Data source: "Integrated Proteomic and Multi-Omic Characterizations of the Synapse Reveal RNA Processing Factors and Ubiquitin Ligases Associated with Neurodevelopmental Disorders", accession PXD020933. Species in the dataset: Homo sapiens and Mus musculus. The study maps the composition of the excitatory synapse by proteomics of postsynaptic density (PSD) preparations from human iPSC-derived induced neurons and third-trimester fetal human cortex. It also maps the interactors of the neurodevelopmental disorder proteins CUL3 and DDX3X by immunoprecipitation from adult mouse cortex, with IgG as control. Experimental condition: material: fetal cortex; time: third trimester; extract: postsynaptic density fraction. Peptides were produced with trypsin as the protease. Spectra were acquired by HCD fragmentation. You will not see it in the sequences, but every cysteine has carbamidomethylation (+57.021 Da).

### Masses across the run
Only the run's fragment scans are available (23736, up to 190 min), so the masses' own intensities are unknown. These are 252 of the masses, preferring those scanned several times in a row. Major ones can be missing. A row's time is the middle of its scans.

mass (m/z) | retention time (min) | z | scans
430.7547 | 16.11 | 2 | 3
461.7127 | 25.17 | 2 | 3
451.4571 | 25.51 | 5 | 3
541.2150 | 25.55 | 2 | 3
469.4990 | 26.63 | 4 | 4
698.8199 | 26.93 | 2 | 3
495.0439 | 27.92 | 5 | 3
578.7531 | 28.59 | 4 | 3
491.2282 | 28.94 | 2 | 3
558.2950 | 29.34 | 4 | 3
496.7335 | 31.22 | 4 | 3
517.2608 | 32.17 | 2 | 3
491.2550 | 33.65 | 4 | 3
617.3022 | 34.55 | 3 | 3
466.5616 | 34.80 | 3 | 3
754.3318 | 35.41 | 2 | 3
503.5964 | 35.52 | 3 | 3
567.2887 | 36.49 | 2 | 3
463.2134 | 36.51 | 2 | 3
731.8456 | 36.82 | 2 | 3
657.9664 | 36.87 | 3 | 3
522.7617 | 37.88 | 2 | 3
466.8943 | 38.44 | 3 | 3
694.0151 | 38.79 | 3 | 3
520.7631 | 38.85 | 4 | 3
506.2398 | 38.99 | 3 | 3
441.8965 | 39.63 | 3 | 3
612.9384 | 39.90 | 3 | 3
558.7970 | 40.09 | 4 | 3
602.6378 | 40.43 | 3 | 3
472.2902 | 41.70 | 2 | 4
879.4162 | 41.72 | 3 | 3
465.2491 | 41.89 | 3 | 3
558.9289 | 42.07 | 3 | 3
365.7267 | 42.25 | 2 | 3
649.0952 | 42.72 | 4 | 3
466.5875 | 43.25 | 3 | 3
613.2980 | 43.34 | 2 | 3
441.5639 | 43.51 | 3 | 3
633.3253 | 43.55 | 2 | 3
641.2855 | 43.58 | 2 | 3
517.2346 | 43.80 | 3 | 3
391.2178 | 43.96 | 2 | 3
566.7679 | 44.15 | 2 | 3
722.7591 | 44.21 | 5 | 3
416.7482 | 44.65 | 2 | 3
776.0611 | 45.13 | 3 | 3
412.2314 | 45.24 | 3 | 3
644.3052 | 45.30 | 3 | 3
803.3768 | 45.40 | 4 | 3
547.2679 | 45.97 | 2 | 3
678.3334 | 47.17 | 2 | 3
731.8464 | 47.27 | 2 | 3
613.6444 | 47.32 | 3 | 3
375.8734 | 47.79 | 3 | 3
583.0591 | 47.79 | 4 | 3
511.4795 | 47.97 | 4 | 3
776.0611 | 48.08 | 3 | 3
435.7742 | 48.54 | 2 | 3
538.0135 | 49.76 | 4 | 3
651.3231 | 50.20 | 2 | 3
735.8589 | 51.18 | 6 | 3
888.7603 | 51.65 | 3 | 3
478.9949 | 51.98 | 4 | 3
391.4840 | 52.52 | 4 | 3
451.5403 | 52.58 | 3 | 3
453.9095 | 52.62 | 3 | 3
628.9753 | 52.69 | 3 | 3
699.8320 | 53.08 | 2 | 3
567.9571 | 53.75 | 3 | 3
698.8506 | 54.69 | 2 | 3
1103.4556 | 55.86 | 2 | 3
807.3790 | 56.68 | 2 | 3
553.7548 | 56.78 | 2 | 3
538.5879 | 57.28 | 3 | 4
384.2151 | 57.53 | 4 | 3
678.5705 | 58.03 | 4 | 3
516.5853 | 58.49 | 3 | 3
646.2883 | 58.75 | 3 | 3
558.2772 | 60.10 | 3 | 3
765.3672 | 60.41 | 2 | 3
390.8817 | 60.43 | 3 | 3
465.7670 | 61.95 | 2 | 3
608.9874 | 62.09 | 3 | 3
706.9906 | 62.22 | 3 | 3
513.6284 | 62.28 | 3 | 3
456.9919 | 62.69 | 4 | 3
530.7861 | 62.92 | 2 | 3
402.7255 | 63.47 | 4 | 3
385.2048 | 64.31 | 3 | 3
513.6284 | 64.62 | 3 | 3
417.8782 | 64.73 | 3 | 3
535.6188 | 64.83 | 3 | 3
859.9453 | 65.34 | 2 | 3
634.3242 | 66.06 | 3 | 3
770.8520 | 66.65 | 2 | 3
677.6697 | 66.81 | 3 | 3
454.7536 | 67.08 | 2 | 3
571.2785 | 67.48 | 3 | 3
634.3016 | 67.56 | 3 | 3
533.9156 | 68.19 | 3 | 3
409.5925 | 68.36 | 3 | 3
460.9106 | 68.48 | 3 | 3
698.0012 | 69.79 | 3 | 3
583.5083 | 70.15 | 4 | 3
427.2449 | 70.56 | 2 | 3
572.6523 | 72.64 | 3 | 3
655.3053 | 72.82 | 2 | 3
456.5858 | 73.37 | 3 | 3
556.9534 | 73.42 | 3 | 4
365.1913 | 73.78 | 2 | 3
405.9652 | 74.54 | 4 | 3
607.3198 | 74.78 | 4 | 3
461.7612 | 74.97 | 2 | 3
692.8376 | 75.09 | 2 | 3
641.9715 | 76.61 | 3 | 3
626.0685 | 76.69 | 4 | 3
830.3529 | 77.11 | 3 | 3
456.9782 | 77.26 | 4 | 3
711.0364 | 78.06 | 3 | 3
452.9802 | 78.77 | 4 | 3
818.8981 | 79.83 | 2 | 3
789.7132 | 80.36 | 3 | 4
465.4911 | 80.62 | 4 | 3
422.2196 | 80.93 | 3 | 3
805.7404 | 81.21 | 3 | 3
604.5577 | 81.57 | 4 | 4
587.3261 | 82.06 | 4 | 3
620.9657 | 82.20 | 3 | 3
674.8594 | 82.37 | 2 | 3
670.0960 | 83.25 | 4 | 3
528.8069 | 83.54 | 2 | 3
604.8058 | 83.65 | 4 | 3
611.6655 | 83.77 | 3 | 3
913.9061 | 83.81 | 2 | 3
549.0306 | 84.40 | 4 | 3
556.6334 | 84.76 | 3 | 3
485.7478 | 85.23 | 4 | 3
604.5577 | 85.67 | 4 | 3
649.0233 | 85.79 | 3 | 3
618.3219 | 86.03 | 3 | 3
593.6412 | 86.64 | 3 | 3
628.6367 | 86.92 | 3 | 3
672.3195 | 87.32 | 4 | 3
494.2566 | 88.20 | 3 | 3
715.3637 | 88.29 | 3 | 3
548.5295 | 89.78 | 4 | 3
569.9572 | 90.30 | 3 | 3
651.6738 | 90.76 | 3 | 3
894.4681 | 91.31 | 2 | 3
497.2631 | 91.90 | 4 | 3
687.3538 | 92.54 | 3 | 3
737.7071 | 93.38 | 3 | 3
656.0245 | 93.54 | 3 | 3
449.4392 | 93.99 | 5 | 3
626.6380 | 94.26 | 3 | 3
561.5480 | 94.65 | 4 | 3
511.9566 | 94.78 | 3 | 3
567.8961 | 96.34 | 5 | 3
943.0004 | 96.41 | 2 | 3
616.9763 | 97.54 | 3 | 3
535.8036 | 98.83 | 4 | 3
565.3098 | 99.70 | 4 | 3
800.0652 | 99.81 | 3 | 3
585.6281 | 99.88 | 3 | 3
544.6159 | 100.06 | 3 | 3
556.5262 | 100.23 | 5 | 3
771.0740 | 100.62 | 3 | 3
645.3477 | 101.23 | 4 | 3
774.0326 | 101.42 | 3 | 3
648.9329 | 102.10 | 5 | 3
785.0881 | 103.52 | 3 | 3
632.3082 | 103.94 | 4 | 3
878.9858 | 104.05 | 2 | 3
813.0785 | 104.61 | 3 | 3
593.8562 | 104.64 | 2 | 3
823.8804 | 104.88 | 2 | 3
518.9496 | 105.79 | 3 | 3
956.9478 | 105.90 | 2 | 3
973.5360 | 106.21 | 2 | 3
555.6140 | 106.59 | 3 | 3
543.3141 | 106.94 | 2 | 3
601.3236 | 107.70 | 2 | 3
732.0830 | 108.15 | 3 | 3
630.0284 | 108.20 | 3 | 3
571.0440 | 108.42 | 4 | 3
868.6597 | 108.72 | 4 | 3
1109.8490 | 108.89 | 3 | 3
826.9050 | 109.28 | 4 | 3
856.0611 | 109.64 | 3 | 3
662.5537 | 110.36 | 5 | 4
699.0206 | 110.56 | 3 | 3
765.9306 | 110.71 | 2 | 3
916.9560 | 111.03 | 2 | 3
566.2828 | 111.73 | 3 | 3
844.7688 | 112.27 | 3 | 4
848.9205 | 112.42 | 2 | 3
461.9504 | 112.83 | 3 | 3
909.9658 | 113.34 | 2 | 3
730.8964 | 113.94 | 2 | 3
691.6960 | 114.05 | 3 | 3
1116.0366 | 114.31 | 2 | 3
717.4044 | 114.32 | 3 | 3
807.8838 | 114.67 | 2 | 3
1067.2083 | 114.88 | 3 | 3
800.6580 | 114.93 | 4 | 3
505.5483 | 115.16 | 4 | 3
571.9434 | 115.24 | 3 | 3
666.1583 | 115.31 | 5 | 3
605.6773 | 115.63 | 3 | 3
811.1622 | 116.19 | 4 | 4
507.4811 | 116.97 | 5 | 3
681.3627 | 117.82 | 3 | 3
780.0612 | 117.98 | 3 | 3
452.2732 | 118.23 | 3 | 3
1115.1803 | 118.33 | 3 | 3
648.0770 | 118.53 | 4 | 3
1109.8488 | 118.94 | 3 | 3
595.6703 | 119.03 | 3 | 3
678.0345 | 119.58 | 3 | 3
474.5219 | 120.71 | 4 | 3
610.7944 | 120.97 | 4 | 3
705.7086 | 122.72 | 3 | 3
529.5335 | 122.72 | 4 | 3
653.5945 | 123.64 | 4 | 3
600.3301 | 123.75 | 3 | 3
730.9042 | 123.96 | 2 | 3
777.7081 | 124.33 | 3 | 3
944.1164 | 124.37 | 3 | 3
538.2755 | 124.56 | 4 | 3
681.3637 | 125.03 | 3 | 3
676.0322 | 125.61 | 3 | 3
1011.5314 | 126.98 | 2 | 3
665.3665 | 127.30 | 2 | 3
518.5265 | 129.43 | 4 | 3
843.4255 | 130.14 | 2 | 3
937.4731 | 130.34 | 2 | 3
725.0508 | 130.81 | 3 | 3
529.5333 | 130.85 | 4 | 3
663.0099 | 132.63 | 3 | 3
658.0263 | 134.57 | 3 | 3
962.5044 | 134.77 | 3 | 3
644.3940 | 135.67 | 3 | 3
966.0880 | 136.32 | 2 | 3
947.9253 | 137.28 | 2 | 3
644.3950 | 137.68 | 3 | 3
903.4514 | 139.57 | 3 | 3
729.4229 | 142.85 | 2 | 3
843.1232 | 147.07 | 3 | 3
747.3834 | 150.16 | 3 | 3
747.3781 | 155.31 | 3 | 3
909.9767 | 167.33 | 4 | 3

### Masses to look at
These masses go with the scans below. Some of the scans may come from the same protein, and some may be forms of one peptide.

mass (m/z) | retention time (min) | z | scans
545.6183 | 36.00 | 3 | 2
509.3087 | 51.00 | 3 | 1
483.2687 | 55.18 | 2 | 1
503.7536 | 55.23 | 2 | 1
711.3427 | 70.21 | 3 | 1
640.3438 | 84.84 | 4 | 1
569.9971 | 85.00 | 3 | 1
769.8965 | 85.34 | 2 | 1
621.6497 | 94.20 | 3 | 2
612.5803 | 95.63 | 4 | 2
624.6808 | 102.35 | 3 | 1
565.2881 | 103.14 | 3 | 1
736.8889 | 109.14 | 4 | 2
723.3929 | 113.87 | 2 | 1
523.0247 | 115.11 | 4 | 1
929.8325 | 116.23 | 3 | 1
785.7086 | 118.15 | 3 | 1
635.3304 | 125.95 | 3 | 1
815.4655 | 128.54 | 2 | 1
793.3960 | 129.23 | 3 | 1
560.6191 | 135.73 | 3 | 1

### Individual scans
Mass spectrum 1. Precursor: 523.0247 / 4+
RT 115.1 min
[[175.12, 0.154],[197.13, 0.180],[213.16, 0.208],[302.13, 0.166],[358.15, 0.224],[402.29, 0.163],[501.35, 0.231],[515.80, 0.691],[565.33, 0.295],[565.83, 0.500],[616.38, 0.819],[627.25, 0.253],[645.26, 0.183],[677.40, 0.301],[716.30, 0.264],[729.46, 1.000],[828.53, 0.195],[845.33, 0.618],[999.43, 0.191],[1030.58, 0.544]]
Best match: SMERDPPFVLDASLGVISR - about even
From: Phosphatidylinositol-3,5-bisphosphate 3-phosphatase MTMR2 (Mtmr2, Q9Z2D1, Mus musculus), if the peptide is right
Explained peaks: 175.12 is y(1) | 1030.58 is y(10) | 515.80 is y(10)²⁺ | 565.33 is y(11)²⁺ | 716.30 is b(6)

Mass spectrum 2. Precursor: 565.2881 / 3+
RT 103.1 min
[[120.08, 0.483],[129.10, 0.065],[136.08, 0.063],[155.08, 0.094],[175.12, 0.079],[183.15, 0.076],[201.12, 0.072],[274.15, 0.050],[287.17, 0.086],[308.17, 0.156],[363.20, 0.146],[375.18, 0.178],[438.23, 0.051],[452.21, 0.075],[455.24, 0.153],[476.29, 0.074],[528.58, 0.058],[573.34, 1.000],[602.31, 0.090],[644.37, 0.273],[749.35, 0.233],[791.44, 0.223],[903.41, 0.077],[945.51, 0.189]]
Best match: ISENTAEGTAFRLER - about even; or RNYNNTWTRLAER - less likely
Another sequence also explains some of the peaks.
From: Protocadherin beta-9 (PCDHB9, Q9Y5E1) (or a close relative), if the peptide is right
Explained peaks under the best match: 175.12 is y(1) | 573.34 is y(4) | 287.17 is y(4)²⁺ | 791.44 is y(6) | 201.12 is b(2) | 903.41 is b(9) | 438.23 is y(7)-NH3²⁺ | 120.08 is Imm-F

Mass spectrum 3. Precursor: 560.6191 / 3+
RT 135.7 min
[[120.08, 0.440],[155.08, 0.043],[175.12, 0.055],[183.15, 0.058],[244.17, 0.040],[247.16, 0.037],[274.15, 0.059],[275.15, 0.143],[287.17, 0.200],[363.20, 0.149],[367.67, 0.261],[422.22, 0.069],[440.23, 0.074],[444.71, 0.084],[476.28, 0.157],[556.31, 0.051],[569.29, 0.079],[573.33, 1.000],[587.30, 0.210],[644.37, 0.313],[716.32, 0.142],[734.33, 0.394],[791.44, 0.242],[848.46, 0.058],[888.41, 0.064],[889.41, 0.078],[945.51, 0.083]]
Best match: ELSSM[Oxidation]KICAAIPTSR - about even; or ELSSM[Oxidation]KICAAPITSR - less likely
The order of two neighbouring residues is in doubt.
From: Uncharacterized protein encoded by LINC01551 (LINC01551, Q86U37), if the peptide is right
Explained peaks under the best match: 175.12 is y(1) | 363.20 is y(3) | 573.33 is y(5) | 287.17 is y(5)²⁺ | 644.37 is y(6) | 556.31 is y(5)-NH3

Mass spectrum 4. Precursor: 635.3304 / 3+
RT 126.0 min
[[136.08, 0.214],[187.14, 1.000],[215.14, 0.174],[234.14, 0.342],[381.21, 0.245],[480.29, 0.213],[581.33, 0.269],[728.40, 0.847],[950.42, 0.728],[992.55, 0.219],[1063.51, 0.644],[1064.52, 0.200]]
Best match: TLGVHPDDDLLFTVFSK - almost certain
From: Plexin-A4 (PLXNA4, Q9HCM2)
Explained peaks: 234.14 is y(2) | 381.21 is y(3) | 480.29 is y(4) | 581.33 is y(5) | 728.40 is y(6) | 215.14 is b(2) | 950.42 is b(9) | 1063.51 is b(10) | 187.14 is a(2)

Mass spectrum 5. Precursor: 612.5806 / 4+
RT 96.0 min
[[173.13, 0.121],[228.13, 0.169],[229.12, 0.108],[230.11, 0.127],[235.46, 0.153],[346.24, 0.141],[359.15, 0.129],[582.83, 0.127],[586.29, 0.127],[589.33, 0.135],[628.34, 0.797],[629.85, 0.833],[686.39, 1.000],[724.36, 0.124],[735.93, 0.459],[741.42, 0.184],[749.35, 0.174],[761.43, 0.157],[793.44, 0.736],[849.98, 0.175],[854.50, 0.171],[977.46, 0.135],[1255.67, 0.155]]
Best match: INTQEYLDVLGRPM[Oxidation]VLAGDKAK - highly likely
From: Voltage-dependent calcium channel subunit alpha-2/delta-1 (CACNA2D1, P54289)
Explained peaks: 346.24 is y(3) | 589.33 is y(6) | 629.85 is y(12)²⁺ | 686.39 is y(13)²⁺ | 735.93 is y(14)²⁺ | 793.44 is y(15)²⁺ | 849.98 is y(16)²⁺ | 228.13 is b(2) | 586.29 is b(5) | 749.35 is b(6) | 977.46 is b(8) | 229.12 is LD internal | 230.11 is TQ internal | 359.15 is TQE internal

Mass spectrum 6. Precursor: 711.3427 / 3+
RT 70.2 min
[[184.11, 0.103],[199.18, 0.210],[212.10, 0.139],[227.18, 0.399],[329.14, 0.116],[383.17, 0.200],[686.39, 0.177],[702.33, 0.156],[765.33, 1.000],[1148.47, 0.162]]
Best match: LLIQAEQTSDGPNPCDM[Oxidation]VK - about even
From: Voltage-dependent calcium channel subunit alpha-2/delta-1 (CACNA2D1, P54289), if the peptide is right
Explained peaks: 765.33 is y(6) | 383.17 is y(6)²⁺ | 1148.47 is y(10) | 227.18 is b(2) | 199.18 is a(2) | 184.11 is PN-CO internal | 212.10 is PN internal | 329.14 is QAE internal

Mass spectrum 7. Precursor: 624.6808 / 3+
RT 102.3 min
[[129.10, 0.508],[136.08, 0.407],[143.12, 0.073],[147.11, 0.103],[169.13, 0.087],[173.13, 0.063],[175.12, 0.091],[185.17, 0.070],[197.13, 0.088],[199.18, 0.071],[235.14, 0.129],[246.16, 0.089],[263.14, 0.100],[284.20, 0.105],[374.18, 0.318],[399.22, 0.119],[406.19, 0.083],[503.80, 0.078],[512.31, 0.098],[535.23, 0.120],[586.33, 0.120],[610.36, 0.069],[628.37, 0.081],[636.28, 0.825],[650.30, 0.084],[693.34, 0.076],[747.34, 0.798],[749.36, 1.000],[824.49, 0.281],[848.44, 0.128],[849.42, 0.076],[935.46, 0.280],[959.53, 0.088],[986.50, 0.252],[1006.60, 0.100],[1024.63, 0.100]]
Best match: LKESVAPVLSVLTECAR - almost certain
From: Chaperone Ric-8A (RIC8A, Q9NPQ8)
Explained peaks: 175.12 is y(1) | 246.16 is y(2) | 406.19 is y(3) | 535.23 is y(4) | 636.28 is y(5) | 749.36 is y(6) | 848.44 is y(7) | 935.46 is y(8) | 628.37 is b(6) | 824.49 is b(8) | 610.36 is b(6)-H2O | 1006.60 is b(10)-H2O | 503.80 is b(10)-H2O²⁺ | 169.13 is PV-CO internal | 197.13 is PV internal

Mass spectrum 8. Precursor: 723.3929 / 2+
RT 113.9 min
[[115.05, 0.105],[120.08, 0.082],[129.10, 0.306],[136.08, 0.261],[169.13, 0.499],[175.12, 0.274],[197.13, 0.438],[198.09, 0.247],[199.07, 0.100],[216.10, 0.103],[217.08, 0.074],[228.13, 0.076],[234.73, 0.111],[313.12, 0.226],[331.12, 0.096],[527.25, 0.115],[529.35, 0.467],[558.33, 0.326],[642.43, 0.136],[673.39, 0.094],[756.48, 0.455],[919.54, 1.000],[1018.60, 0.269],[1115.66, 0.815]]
Best match: GGTDPVYNIGALLR - almost certain
From: Syntabulin (SYBU, Q9NX95)
Explained peaks: 175.12 is y(1) | 529.35 is y(5) | 642.43 is y(6) | 756.48 is y(7) | 919.54 is y(8) | 1018.60 is y(9) | 1115.66 is y(10) | 558.33 is y(10)²⁺ | 115.05 is b(2) | 216.10 is b(3) | 331.12 is b(4) | 527.25 is b(6) | 198.09 is b(3)-H2O | 313.12 is b(4)-H2O | 169.13 is PV-CO internal | 197.13 is PV internal | 199.07 is TD-H2O internal | 217.08 is TD internal | 228.13 is NI internal | 136.08 is Imm-Y

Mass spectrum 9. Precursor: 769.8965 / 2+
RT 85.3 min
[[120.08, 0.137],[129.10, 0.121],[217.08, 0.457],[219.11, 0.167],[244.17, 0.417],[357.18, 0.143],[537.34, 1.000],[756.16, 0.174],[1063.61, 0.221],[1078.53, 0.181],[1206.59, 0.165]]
Best match: SEVCGGDLALPPVPK - highly likely
From: Serine/threonine-protein kinase WNK2 (WNK2, Q9Y3S1)
Explained peaks: 244.17 is y(2) | 537.34 is y(5) | 1063.61 is y(11) | 217.08 is b(2) | 129.10 is y(1)-H2O | 357.18 is GDLA internal

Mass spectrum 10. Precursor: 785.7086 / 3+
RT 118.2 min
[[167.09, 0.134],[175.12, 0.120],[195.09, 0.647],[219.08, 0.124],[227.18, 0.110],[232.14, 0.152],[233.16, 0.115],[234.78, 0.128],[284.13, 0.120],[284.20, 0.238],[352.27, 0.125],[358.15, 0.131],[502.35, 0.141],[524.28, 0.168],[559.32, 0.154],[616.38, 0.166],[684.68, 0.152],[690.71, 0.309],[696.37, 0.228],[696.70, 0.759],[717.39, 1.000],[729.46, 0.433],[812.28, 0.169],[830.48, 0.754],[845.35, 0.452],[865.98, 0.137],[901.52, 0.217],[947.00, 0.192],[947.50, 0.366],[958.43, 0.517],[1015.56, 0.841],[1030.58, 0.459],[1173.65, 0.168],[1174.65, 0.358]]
Best match: TMM[Oxidation]ACGGSIQTSVNALSADVLGR - about even; or TM[Oxidation]MACGGSIQTSVNALSADVLGR - less likely
The doubt is over which residue is modified.
From: T-complex protein 1 subunit eta (CCT7, Q99832)
Explained peaks under the best match: 175.12 is y(1) | 232.14 is y(2) | 559.32 is y(5) | 717.39 is y(7) | 830.48 is y(8) | 901.52 is y(9) | 1015.56 is y(10) | 812.28 is b(8)

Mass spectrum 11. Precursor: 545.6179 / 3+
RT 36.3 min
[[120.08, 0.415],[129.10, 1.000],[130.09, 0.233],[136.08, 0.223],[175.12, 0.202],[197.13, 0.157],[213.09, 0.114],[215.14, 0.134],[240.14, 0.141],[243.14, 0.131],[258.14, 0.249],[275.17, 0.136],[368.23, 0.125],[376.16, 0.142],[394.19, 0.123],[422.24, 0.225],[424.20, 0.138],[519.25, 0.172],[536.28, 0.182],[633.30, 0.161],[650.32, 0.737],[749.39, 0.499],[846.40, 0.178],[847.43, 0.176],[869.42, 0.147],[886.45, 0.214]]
Best match: KKELEEEVNNFQK - almost certain
From: Septin-11 (SEPTIN11, Q9NVA2)
Explained peaks: 275.17 is y(2) | 422.24 is y(3) | 536.28 is y(4) | 650.32 is y(5) | 749.39 is y(6) | 129.10 is b(2)²⁺ | 886.45 is b(7) | 130.09 is y(1)-NH3 | 258.14 is y(2)-NH3 | 633.30 is y(5)-NH3 | 368.23 is b(3)-H2O | 869.42 is b(7)-NH3 | 215.14 is EL-CO internal | 243.14 is EL internal | 376.16 is NNF internal | 120.08 is Imm-F

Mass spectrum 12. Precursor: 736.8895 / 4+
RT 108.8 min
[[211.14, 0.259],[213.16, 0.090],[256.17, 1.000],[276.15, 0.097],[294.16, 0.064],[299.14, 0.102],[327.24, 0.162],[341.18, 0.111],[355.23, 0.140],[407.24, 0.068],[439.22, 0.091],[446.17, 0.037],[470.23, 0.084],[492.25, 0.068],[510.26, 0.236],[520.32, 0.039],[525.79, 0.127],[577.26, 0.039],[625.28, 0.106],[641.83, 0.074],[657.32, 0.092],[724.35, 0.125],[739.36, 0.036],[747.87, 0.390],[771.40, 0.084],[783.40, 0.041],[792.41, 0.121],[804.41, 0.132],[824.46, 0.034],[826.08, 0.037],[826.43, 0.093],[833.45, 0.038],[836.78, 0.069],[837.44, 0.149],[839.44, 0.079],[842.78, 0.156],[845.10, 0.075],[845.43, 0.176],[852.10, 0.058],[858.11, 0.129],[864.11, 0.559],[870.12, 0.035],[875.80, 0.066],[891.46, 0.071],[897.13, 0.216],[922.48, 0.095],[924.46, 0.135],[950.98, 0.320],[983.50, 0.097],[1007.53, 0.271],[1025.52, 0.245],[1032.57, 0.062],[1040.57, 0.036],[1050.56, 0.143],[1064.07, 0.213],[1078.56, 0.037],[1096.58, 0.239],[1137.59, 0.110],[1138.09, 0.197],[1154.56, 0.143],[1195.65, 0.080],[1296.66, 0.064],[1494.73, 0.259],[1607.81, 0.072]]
Best match: AALVGGTTM[Oxidation]IIGHVLPDKETSLVDAYEK - almost certain
From: Dihydropyrimidinase-related protein 5 (DPYSL5, Q9BPU6)
Explained peaks: 276.15 is y(2) | 439.22 is y(3) | 510.26 is y(4) | 625.28 is y(5) | 724.35 is y(6) | 837.44 is y(7) | 924.46 is y(8) | 1025.52 is y(9) | 1154.56 is y(10) | 641.83 is y(11)²⁺ | 1494.73 is y(13) | 747.87 is y(13)²⁺ | 1607.81 is y(14) | 804.41 is y(14)²⁺ | 922.48 is y(16)²⁺ | 950.98 is y(17)²⁺ | 1007.53 is y(18)²⁺ | 1064.07 is y(19)²⁺ | 1137.59 is y(20)²⁺ | 792.41 is y(21)³⁺ | 845.10 is y(23)³⁺ | 864.11 is y(24)³⁺ | 897.13 is y(25)³⁺ | 256.17 is b(3) | 355.23 is b(4) | 492.25 is y(4)-H2O | 739.36 is y(13)-NH3²⁺ | 845.43 is y(15)-NH3²⁺ | 327.24 is a(4) | 211.14 is LP internal | 213.16 is LV internal | 294.16 is GHV internal | 341.18 is PDK internal | 407.24 is IGHV internal | 470.23 is PDKE internal | 1138.09 is y(20)²⁺ M+1

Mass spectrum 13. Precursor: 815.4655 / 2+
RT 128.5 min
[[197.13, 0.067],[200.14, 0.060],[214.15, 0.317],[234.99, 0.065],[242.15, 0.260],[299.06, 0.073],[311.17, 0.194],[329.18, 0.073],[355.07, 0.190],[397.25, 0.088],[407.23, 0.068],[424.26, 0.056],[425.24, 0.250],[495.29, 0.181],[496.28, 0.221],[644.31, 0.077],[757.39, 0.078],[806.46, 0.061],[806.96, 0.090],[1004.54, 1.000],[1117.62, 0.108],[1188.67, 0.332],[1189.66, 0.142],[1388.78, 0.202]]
Best match: QLSIALPQEFAALTK - highly likely
From: Liprin-alpha-3 (PPFIA3, O75145)
Explained peaks: 1004.54 is y(9) | 1117.62 is y(10) | 1188.67 is y(11) | 1388.78 is y(13) | 242.15 is b(2) | 329.18 is b(3) | 311.17 is b(3)-H2O | 424.26 is b(4)-H2O | 425.24 is b(4)-NH3 | 495.29 is b(5)-H2O | 496.28 is b(5)-NH3 | 214.15 is a(2) | 806.46 is precursor-H2O²⁺ | 806.96 is precursor-NH3²⁺ | 644.31 is PQEFAA internal

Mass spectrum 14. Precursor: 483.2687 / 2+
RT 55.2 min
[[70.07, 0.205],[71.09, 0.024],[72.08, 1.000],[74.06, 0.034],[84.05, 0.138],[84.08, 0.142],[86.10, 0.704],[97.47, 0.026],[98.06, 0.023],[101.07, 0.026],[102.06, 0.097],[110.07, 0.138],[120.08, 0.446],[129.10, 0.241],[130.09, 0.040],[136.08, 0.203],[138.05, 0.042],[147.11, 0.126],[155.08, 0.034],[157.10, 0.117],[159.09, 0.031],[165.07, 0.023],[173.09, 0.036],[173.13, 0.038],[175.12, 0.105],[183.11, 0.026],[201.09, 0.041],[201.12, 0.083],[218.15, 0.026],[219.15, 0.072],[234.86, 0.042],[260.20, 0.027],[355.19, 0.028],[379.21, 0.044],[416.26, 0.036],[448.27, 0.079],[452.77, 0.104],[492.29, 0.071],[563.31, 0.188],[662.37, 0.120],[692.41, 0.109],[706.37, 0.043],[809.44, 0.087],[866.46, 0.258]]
Best match: VGFVDSTIK - almost certain
From: Serine/threonine-protein kinase WNK2 (WNK2, Q9Y3S1)
Explained peaks: 147.11 is y(1) | 260.20 is y(2) | 448.27 is y(4) | 563.31 is y(5) | 662.37 is y(6) | 809.44 is y(7) | 866.46 is y(8) | 157.10 is b(2) | 130.09 is y(1)-NH3 | 129.10 is a(2) | 72.08 is Imm-V | 74.06 is Imm-T | 84.08 is Imm-K-NH3 | 86.10 is Imm-L/I | 120.08 is Imm-F

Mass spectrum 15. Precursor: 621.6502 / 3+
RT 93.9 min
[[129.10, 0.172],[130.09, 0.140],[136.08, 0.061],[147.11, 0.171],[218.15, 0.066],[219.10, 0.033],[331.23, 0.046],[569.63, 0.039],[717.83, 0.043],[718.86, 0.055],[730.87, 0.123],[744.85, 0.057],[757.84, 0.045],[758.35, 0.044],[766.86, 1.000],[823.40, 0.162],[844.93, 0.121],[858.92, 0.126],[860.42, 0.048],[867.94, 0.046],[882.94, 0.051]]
Best match: VKN[Deamidated]LTEEMAGLDETIAK - about even
From: Myosin-2 (MYH2, Q9UKX2) (or a close relative), if the peptide is right
Explained peaks: 147.11 is y(1) | 218.15 is y(2) | 331.23 is y(3) | 766.86 is b(14)²⁺ | 823.40 is b(15)²⁺ | 858.92 is b(16)²⁺ | 129.10 is y(1)-H2O | 130.09 is y(1)-NH3 | 758.35 is b(14)-NH3²⁺

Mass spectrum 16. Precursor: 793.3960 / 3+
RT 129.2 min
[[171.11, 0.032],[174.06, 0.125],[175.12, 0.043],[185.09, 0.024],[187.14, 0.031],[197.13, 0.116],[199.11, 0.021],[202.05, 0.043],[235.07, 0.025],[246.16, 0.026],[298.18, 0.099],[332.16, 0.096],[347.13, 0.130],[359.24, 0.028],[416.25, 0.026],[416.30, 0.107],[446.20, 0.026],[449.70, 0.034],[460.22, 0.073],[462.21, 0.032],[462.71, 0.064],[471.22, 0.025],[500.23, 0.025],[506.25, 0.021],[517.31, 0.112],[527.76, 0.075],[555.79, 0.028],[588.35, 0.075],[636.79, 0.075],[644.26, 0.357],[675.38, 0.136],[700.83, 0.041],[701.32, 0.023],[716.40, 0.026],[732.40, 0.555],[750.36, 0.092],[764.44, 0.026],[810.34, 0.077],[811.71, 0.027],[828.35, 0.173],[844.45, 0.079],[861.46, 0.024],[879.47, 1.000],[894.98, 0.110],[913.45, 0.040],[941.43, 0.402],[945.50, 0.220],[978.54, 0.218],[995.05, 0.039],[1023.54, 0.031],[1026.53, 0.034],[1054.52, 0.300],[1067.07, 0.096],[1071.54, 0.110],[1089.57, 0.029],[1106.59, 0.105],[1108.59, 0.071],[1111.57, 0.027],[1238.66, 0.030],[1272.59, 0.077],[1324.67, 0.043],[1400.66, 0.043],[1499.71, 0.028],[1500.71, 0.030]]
Best match: NREEDPSLLW[Dioxidation]QVFGSATGLAR - highly likely
From: Voltage-dependent calcium channel subunit alpha-2/delta-1 (CACNA2D1, P54289)
Explained peaks: 175.12 is y(1) | 246.16 is y(2) | 359.24 is y(3) | 517.31 is y(5) | 588.35 is y(6) | 675.38 is y(7) | 732.40 is y(8) | 879.47 is y(9) | 978.54 is y(10) | 1106.59 is y(11) | 1324.67 is y(12) | 644.26 is b(5) | 828.35 is b(7) | 941.43 is b(8) | 471.22 is b(8)²⁺ | 1054.52 is b(9) | 527.76 is b(9)²⁺ | 1272.59 is b(10) | 636.79 is b(10)²⁺ | 1400.66 is b(11) | 1499.71 is b(12) | 750.36 is b(12)²⁺ | 861.46 is y(9)-H2O | 1089.57 is y(11)-NH3 | 810.34 is b(7)-H2O | 462.21 is b(8)-H2O²⁺ | 1026.53 is a(9) | 171.11 is GL internal | 185.09 is PS internal | 298.18 is PSL internal | 332.16 is LW[Dioxidation] internal | 347.13 is W[Dioxidation]Q internal | 446.20 is W[Dioxidation]QV internal | 460.22 is LW[Dioxidation]Q internal | 1500.71 is b(12) M+1

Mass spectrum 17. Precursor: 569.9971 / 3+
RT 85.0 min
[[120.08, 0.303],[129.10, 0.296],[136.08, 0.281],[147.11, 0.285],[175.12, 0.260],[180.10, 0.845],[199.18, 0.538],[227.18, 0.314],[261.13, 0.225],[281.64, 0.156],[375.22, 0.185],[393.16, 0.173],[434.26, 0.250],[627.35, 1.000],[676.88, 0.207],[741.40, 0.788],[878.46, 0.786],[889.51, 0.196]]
Best match: LLEVLSGEQLPRPTR - highly likely
From: Spectrin beta chain, non-erythrocytic 4 (SPTBN4, Q9H254)
Explained peaks: 175.12 is y(1) | 434.26 is y(7)²⁺ | 627.35 is y(11)²⁺ | 676.88 is y(12)²⁺ | 741.40 is y(13)²⁺ | 227.18 is b(2) | 199.18 is a(2)

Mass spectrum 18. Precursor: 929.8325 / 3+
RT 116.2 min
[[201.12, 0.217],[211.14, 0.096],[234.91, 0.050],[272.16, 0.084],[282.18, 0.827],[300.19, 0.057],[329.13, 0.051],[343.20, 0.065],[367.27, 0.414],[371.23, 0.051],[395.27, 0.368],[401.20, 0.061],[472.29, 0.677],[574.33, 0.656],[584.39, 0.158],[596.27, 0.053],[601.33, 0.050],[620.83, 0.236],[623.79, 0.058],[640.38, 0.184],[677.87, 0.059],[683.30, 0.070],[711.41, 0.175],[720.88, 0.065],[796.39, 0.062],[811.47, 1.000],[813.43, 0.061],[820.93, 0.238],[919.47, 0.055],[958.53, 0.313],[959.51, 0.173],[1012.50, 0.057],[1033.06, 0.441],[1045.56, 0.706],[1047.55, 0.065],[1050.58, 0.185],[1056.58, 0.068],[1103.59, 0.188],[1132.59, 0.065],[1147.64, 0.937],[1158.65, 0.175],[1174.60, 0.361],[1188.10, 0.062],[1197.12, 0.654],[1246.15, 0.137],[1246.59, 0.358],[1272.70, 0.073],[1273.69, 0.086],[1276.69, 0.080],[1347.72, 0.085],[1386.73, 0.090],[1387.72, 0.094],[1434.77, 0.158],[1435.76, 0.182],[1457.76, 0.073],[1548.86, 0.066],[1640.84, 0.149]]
Best match: LPALPCAPPSVHLSAEPPLEAPGTPLR - almost certain
From: Immunoglobulin superfamily containing leucine-rich repeat protein 2 (ISLR2, Q6UXK2)
Explained peaks: 272.16 is y(5)²⁺ | 640.38 is y(6) | 711.41 is y(7) | 1050.58 is y(10) | 1147.64 is y(11) | 574.33 is y(11)²⁺ | 1276.69 is y(12) | 1347.72 is y(13) | 1434.77 is y(14) | 1033.06 is y(20)²⁺ | 1197.12 is y(23)²⁺ | 211.14 is b(2) | 282.18 is b(3) | 395.27 is b(4) | 1103.59 is b(11) | 620.83 is b(12)²⁺ | 720.88 is b(14)²⁺ | 1640.84 is b(16) | 820.93 is b(16)²⁺ | 1188.10 is y(23)-H2O²⁺ | 367.27 is a(4) | 201.12 is LS internal | 329.13 is PCA internal | 401.20 is LSAE internal

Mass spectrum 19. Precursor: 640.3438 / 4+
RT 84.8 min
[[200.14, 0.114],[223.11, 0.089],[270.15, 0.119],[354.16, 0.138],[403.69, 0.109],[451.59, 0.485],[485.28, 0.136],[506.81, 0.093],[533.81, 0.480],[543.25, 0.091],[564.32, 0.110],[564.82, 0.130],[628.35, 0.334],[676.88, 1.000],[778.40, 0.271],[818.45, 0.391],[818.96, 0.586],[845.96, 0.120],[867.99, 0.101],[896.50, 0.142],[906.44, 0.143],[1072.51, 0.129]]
Best match: QVASDSHVVPSVPQDVPAFVRPAR - highly likely
From: Serine/threonine-protein kinase WNK2 (WNK2, Q9Y3S1)
Explained peaks: 506.81 is y(9)²⁺ | 564.32 is y(10)²⁺ | 628.35 is y(11)²⁺ | 676.88 is y(12)²⁺ | 451.59 is y(12)³⁺ | 818.45 is y(15)²⁺ | 867.99 is y(16)²⁺ | 354.16 is b(7)-H2O²⁺ | 403.69 is b(8)-H2O²⁺ | 906.44 is b(9)-NH3 | 200.14 is a(2) | 564.82 is y(10)²⁺ M+1 | 818.96 is y(15)²⁺ M+1

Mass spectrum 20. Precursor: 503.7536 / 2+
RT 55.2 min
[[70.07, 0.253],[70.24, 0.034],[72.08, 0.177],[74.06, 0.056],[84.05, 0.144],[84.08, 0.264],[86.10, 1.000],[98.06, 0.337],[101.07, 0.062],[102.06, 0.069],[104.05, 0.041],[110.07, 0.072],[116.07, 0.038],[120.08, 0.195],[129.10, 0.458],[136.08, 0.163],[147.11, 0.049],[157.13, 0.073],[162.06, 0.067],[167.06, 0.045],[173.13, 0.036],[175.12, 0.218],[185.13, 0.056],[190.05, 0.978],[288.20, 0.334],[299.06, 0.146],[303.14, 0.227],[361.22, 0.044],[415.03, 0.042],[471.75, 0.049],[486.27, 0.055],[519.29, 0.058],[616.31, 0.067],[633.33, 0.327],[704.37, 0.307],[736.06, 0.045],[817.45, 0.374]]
Best match: [Acetyl]-M[Oxidation]LANSASVR - almost certain
From: Dihydropyrimidinase-related protein 5 (DPYSL5, Q9BPU6)
Explained peaks: 175.12 is y(1) | 361.22 is y(3) | 519.29 is y(5) | 633.33 is y(6) | 704.37 is y(7) | 817.45 is y(8) | 190.05 is b(1) | 303.14 is b(2) | 162.06 is a(1) | 471.75 is precursor-CH4SO²⁺ | 157.13 is LA-CO internal | 185.13 is LA internal | 72.08 is Imm-V | 86.10 is Imm-L/I | 104.05 is Imm-M

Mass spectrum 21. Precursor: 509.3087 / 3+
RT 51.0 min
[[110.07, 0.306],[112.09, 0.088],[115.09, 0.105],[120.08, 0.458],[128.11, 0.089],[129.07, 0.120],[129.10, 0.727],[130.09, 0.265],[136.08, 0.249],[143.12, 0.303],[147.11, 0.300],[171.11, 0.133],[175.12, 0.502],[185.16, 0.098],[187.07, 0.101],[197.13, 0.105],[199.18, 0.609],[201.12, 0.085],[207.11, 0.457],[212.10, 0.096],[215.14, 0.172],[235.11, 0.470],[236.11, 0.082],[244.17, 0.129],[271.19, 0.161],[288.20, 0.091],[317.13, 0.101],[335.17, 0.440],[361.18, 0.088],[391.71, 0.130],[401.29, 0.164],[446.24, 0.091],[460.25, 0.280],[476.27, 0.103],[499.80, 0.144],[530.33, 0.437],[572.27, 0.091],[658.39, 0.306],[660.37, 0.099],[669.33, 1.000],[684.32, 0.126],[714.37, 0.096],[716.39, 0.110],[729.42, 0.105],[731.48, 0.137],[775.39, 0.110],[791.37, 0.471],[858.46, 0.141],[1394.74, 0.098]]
Best match: KKQIAVEAQEILR - almost certain
From: Flotillin-2 (FLOT2, Q14254)
Explained peaks: 175.12 is y(1) | 288.20 is y(2) | 401.29 is y(3) | 530.33 is y(4) | 658.39 is y(5) | 729.42 is y(6) | 858.46 is y(7) | 129.10 is b(2)²⁺ | 112.09 is Imm-R-NH3

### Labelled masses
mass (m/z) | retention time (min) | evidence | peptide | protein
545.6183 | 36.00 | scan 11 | KKELEEEVNNFQK | SEPTIN11
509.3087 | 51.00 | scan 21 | KKQIAVEAQEILR | FLOT2
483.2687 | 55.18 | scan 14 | VGFVDSTIK | WNK2
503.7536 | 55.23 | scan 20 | [Acetyl]-M[Oxidation]LANSASVR | DPYSL5
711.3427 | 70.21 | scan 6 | LLIQAEQTSDGPNPCDM[Oxidation]VK (uncertain) | CACNA2D1, if the peptide is right
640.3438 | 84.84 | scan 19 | QVASDSHVVPSVPQDVPAFVRPAR | WNK2
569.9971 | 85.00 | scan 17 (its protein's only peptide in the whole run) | LLEVLSGEQLPRPTR | SPTBN4 (rests on one peptide)
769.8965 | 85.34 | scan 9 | SEVCGGDLALPPVPK | WNK2
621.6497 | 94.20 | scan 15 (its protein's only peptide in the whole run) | VKN[Deamidated]LTEEMAGLDETIAK (only a guess) | MYH2 (or a close relative), if the peptide is right (rests on one peptide)
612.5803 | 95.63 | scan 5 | INTQEYLDVLGRPM[Oxidation]VLAGDKAK | CACNA2D1
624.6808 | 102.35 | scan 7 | LKESVAPVLSVLTECAR | RIC8A
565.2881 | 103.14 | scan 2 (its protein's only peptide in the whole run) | ISENTAEGTAFRLER (uncertain) | PCDHB9 (or a close relative), if the peptide is right (rests on one peptide)
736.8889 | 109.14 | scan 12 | AALVGGTTM[Oxidation]IIGHVLPDKETSLVDAYEK | DPYSL5
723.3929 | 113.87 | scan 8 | GGTDPVYNIGALLR | SYBU
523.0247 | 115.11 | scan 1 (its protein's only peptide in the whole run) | SMERDPPFVLDASLGVISR (uncertain) | Mtmr2, if the peptide is right (rests on one peptide)
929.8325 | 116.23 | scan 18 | LPALPCAPPSVHLSAEPPLEAPGTPLR | ISLR2
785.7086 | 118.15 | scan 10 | TMM[Oxidation]ACGGSIQTSVNALSADVLGR (site uncertain) | CCT7
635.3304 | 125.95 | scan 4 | TLGVHPDDDLLFTVFSK | PLXNA4
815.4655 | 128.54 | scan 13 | QLSIALPQEFAALTK | PPFIA3
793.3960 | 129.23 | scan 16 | NREEDPSLLW[Dioxidation]QVFGSATGLAR | CACNA2D1
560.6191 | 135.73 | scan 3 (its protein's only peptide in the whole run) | ELSSM[Oxidation]KICAAIPTSR (only a guess) | LINC01551, if the peptide is right (rests on one peptide)

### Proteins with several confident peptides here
- Scans 5 and 16: 2 peptides of Voltage-dependent calcium channel subunit alpha-2/delta-1 (CACNA2D1, P54289). These scans cover residues 196-216 and 421-442 of its 1103 residues. Scan 6 may belong here too.
- Scans 9, 14 and 19: 3 peptides of Serine/threonine-protein kinase WNK2 (WNK2, Q9Y3S1). These scans cover residues 1579-1587, 1632-1646 and 1699-1722 of its 2297 residues.
- Scans 12 and 20: 2 peptides of Dihydropyrimidinase-related protein 5 (DPYSL5, Q9BPU6). These scans cover residues 1-9 and 88-115 of its 564 residues.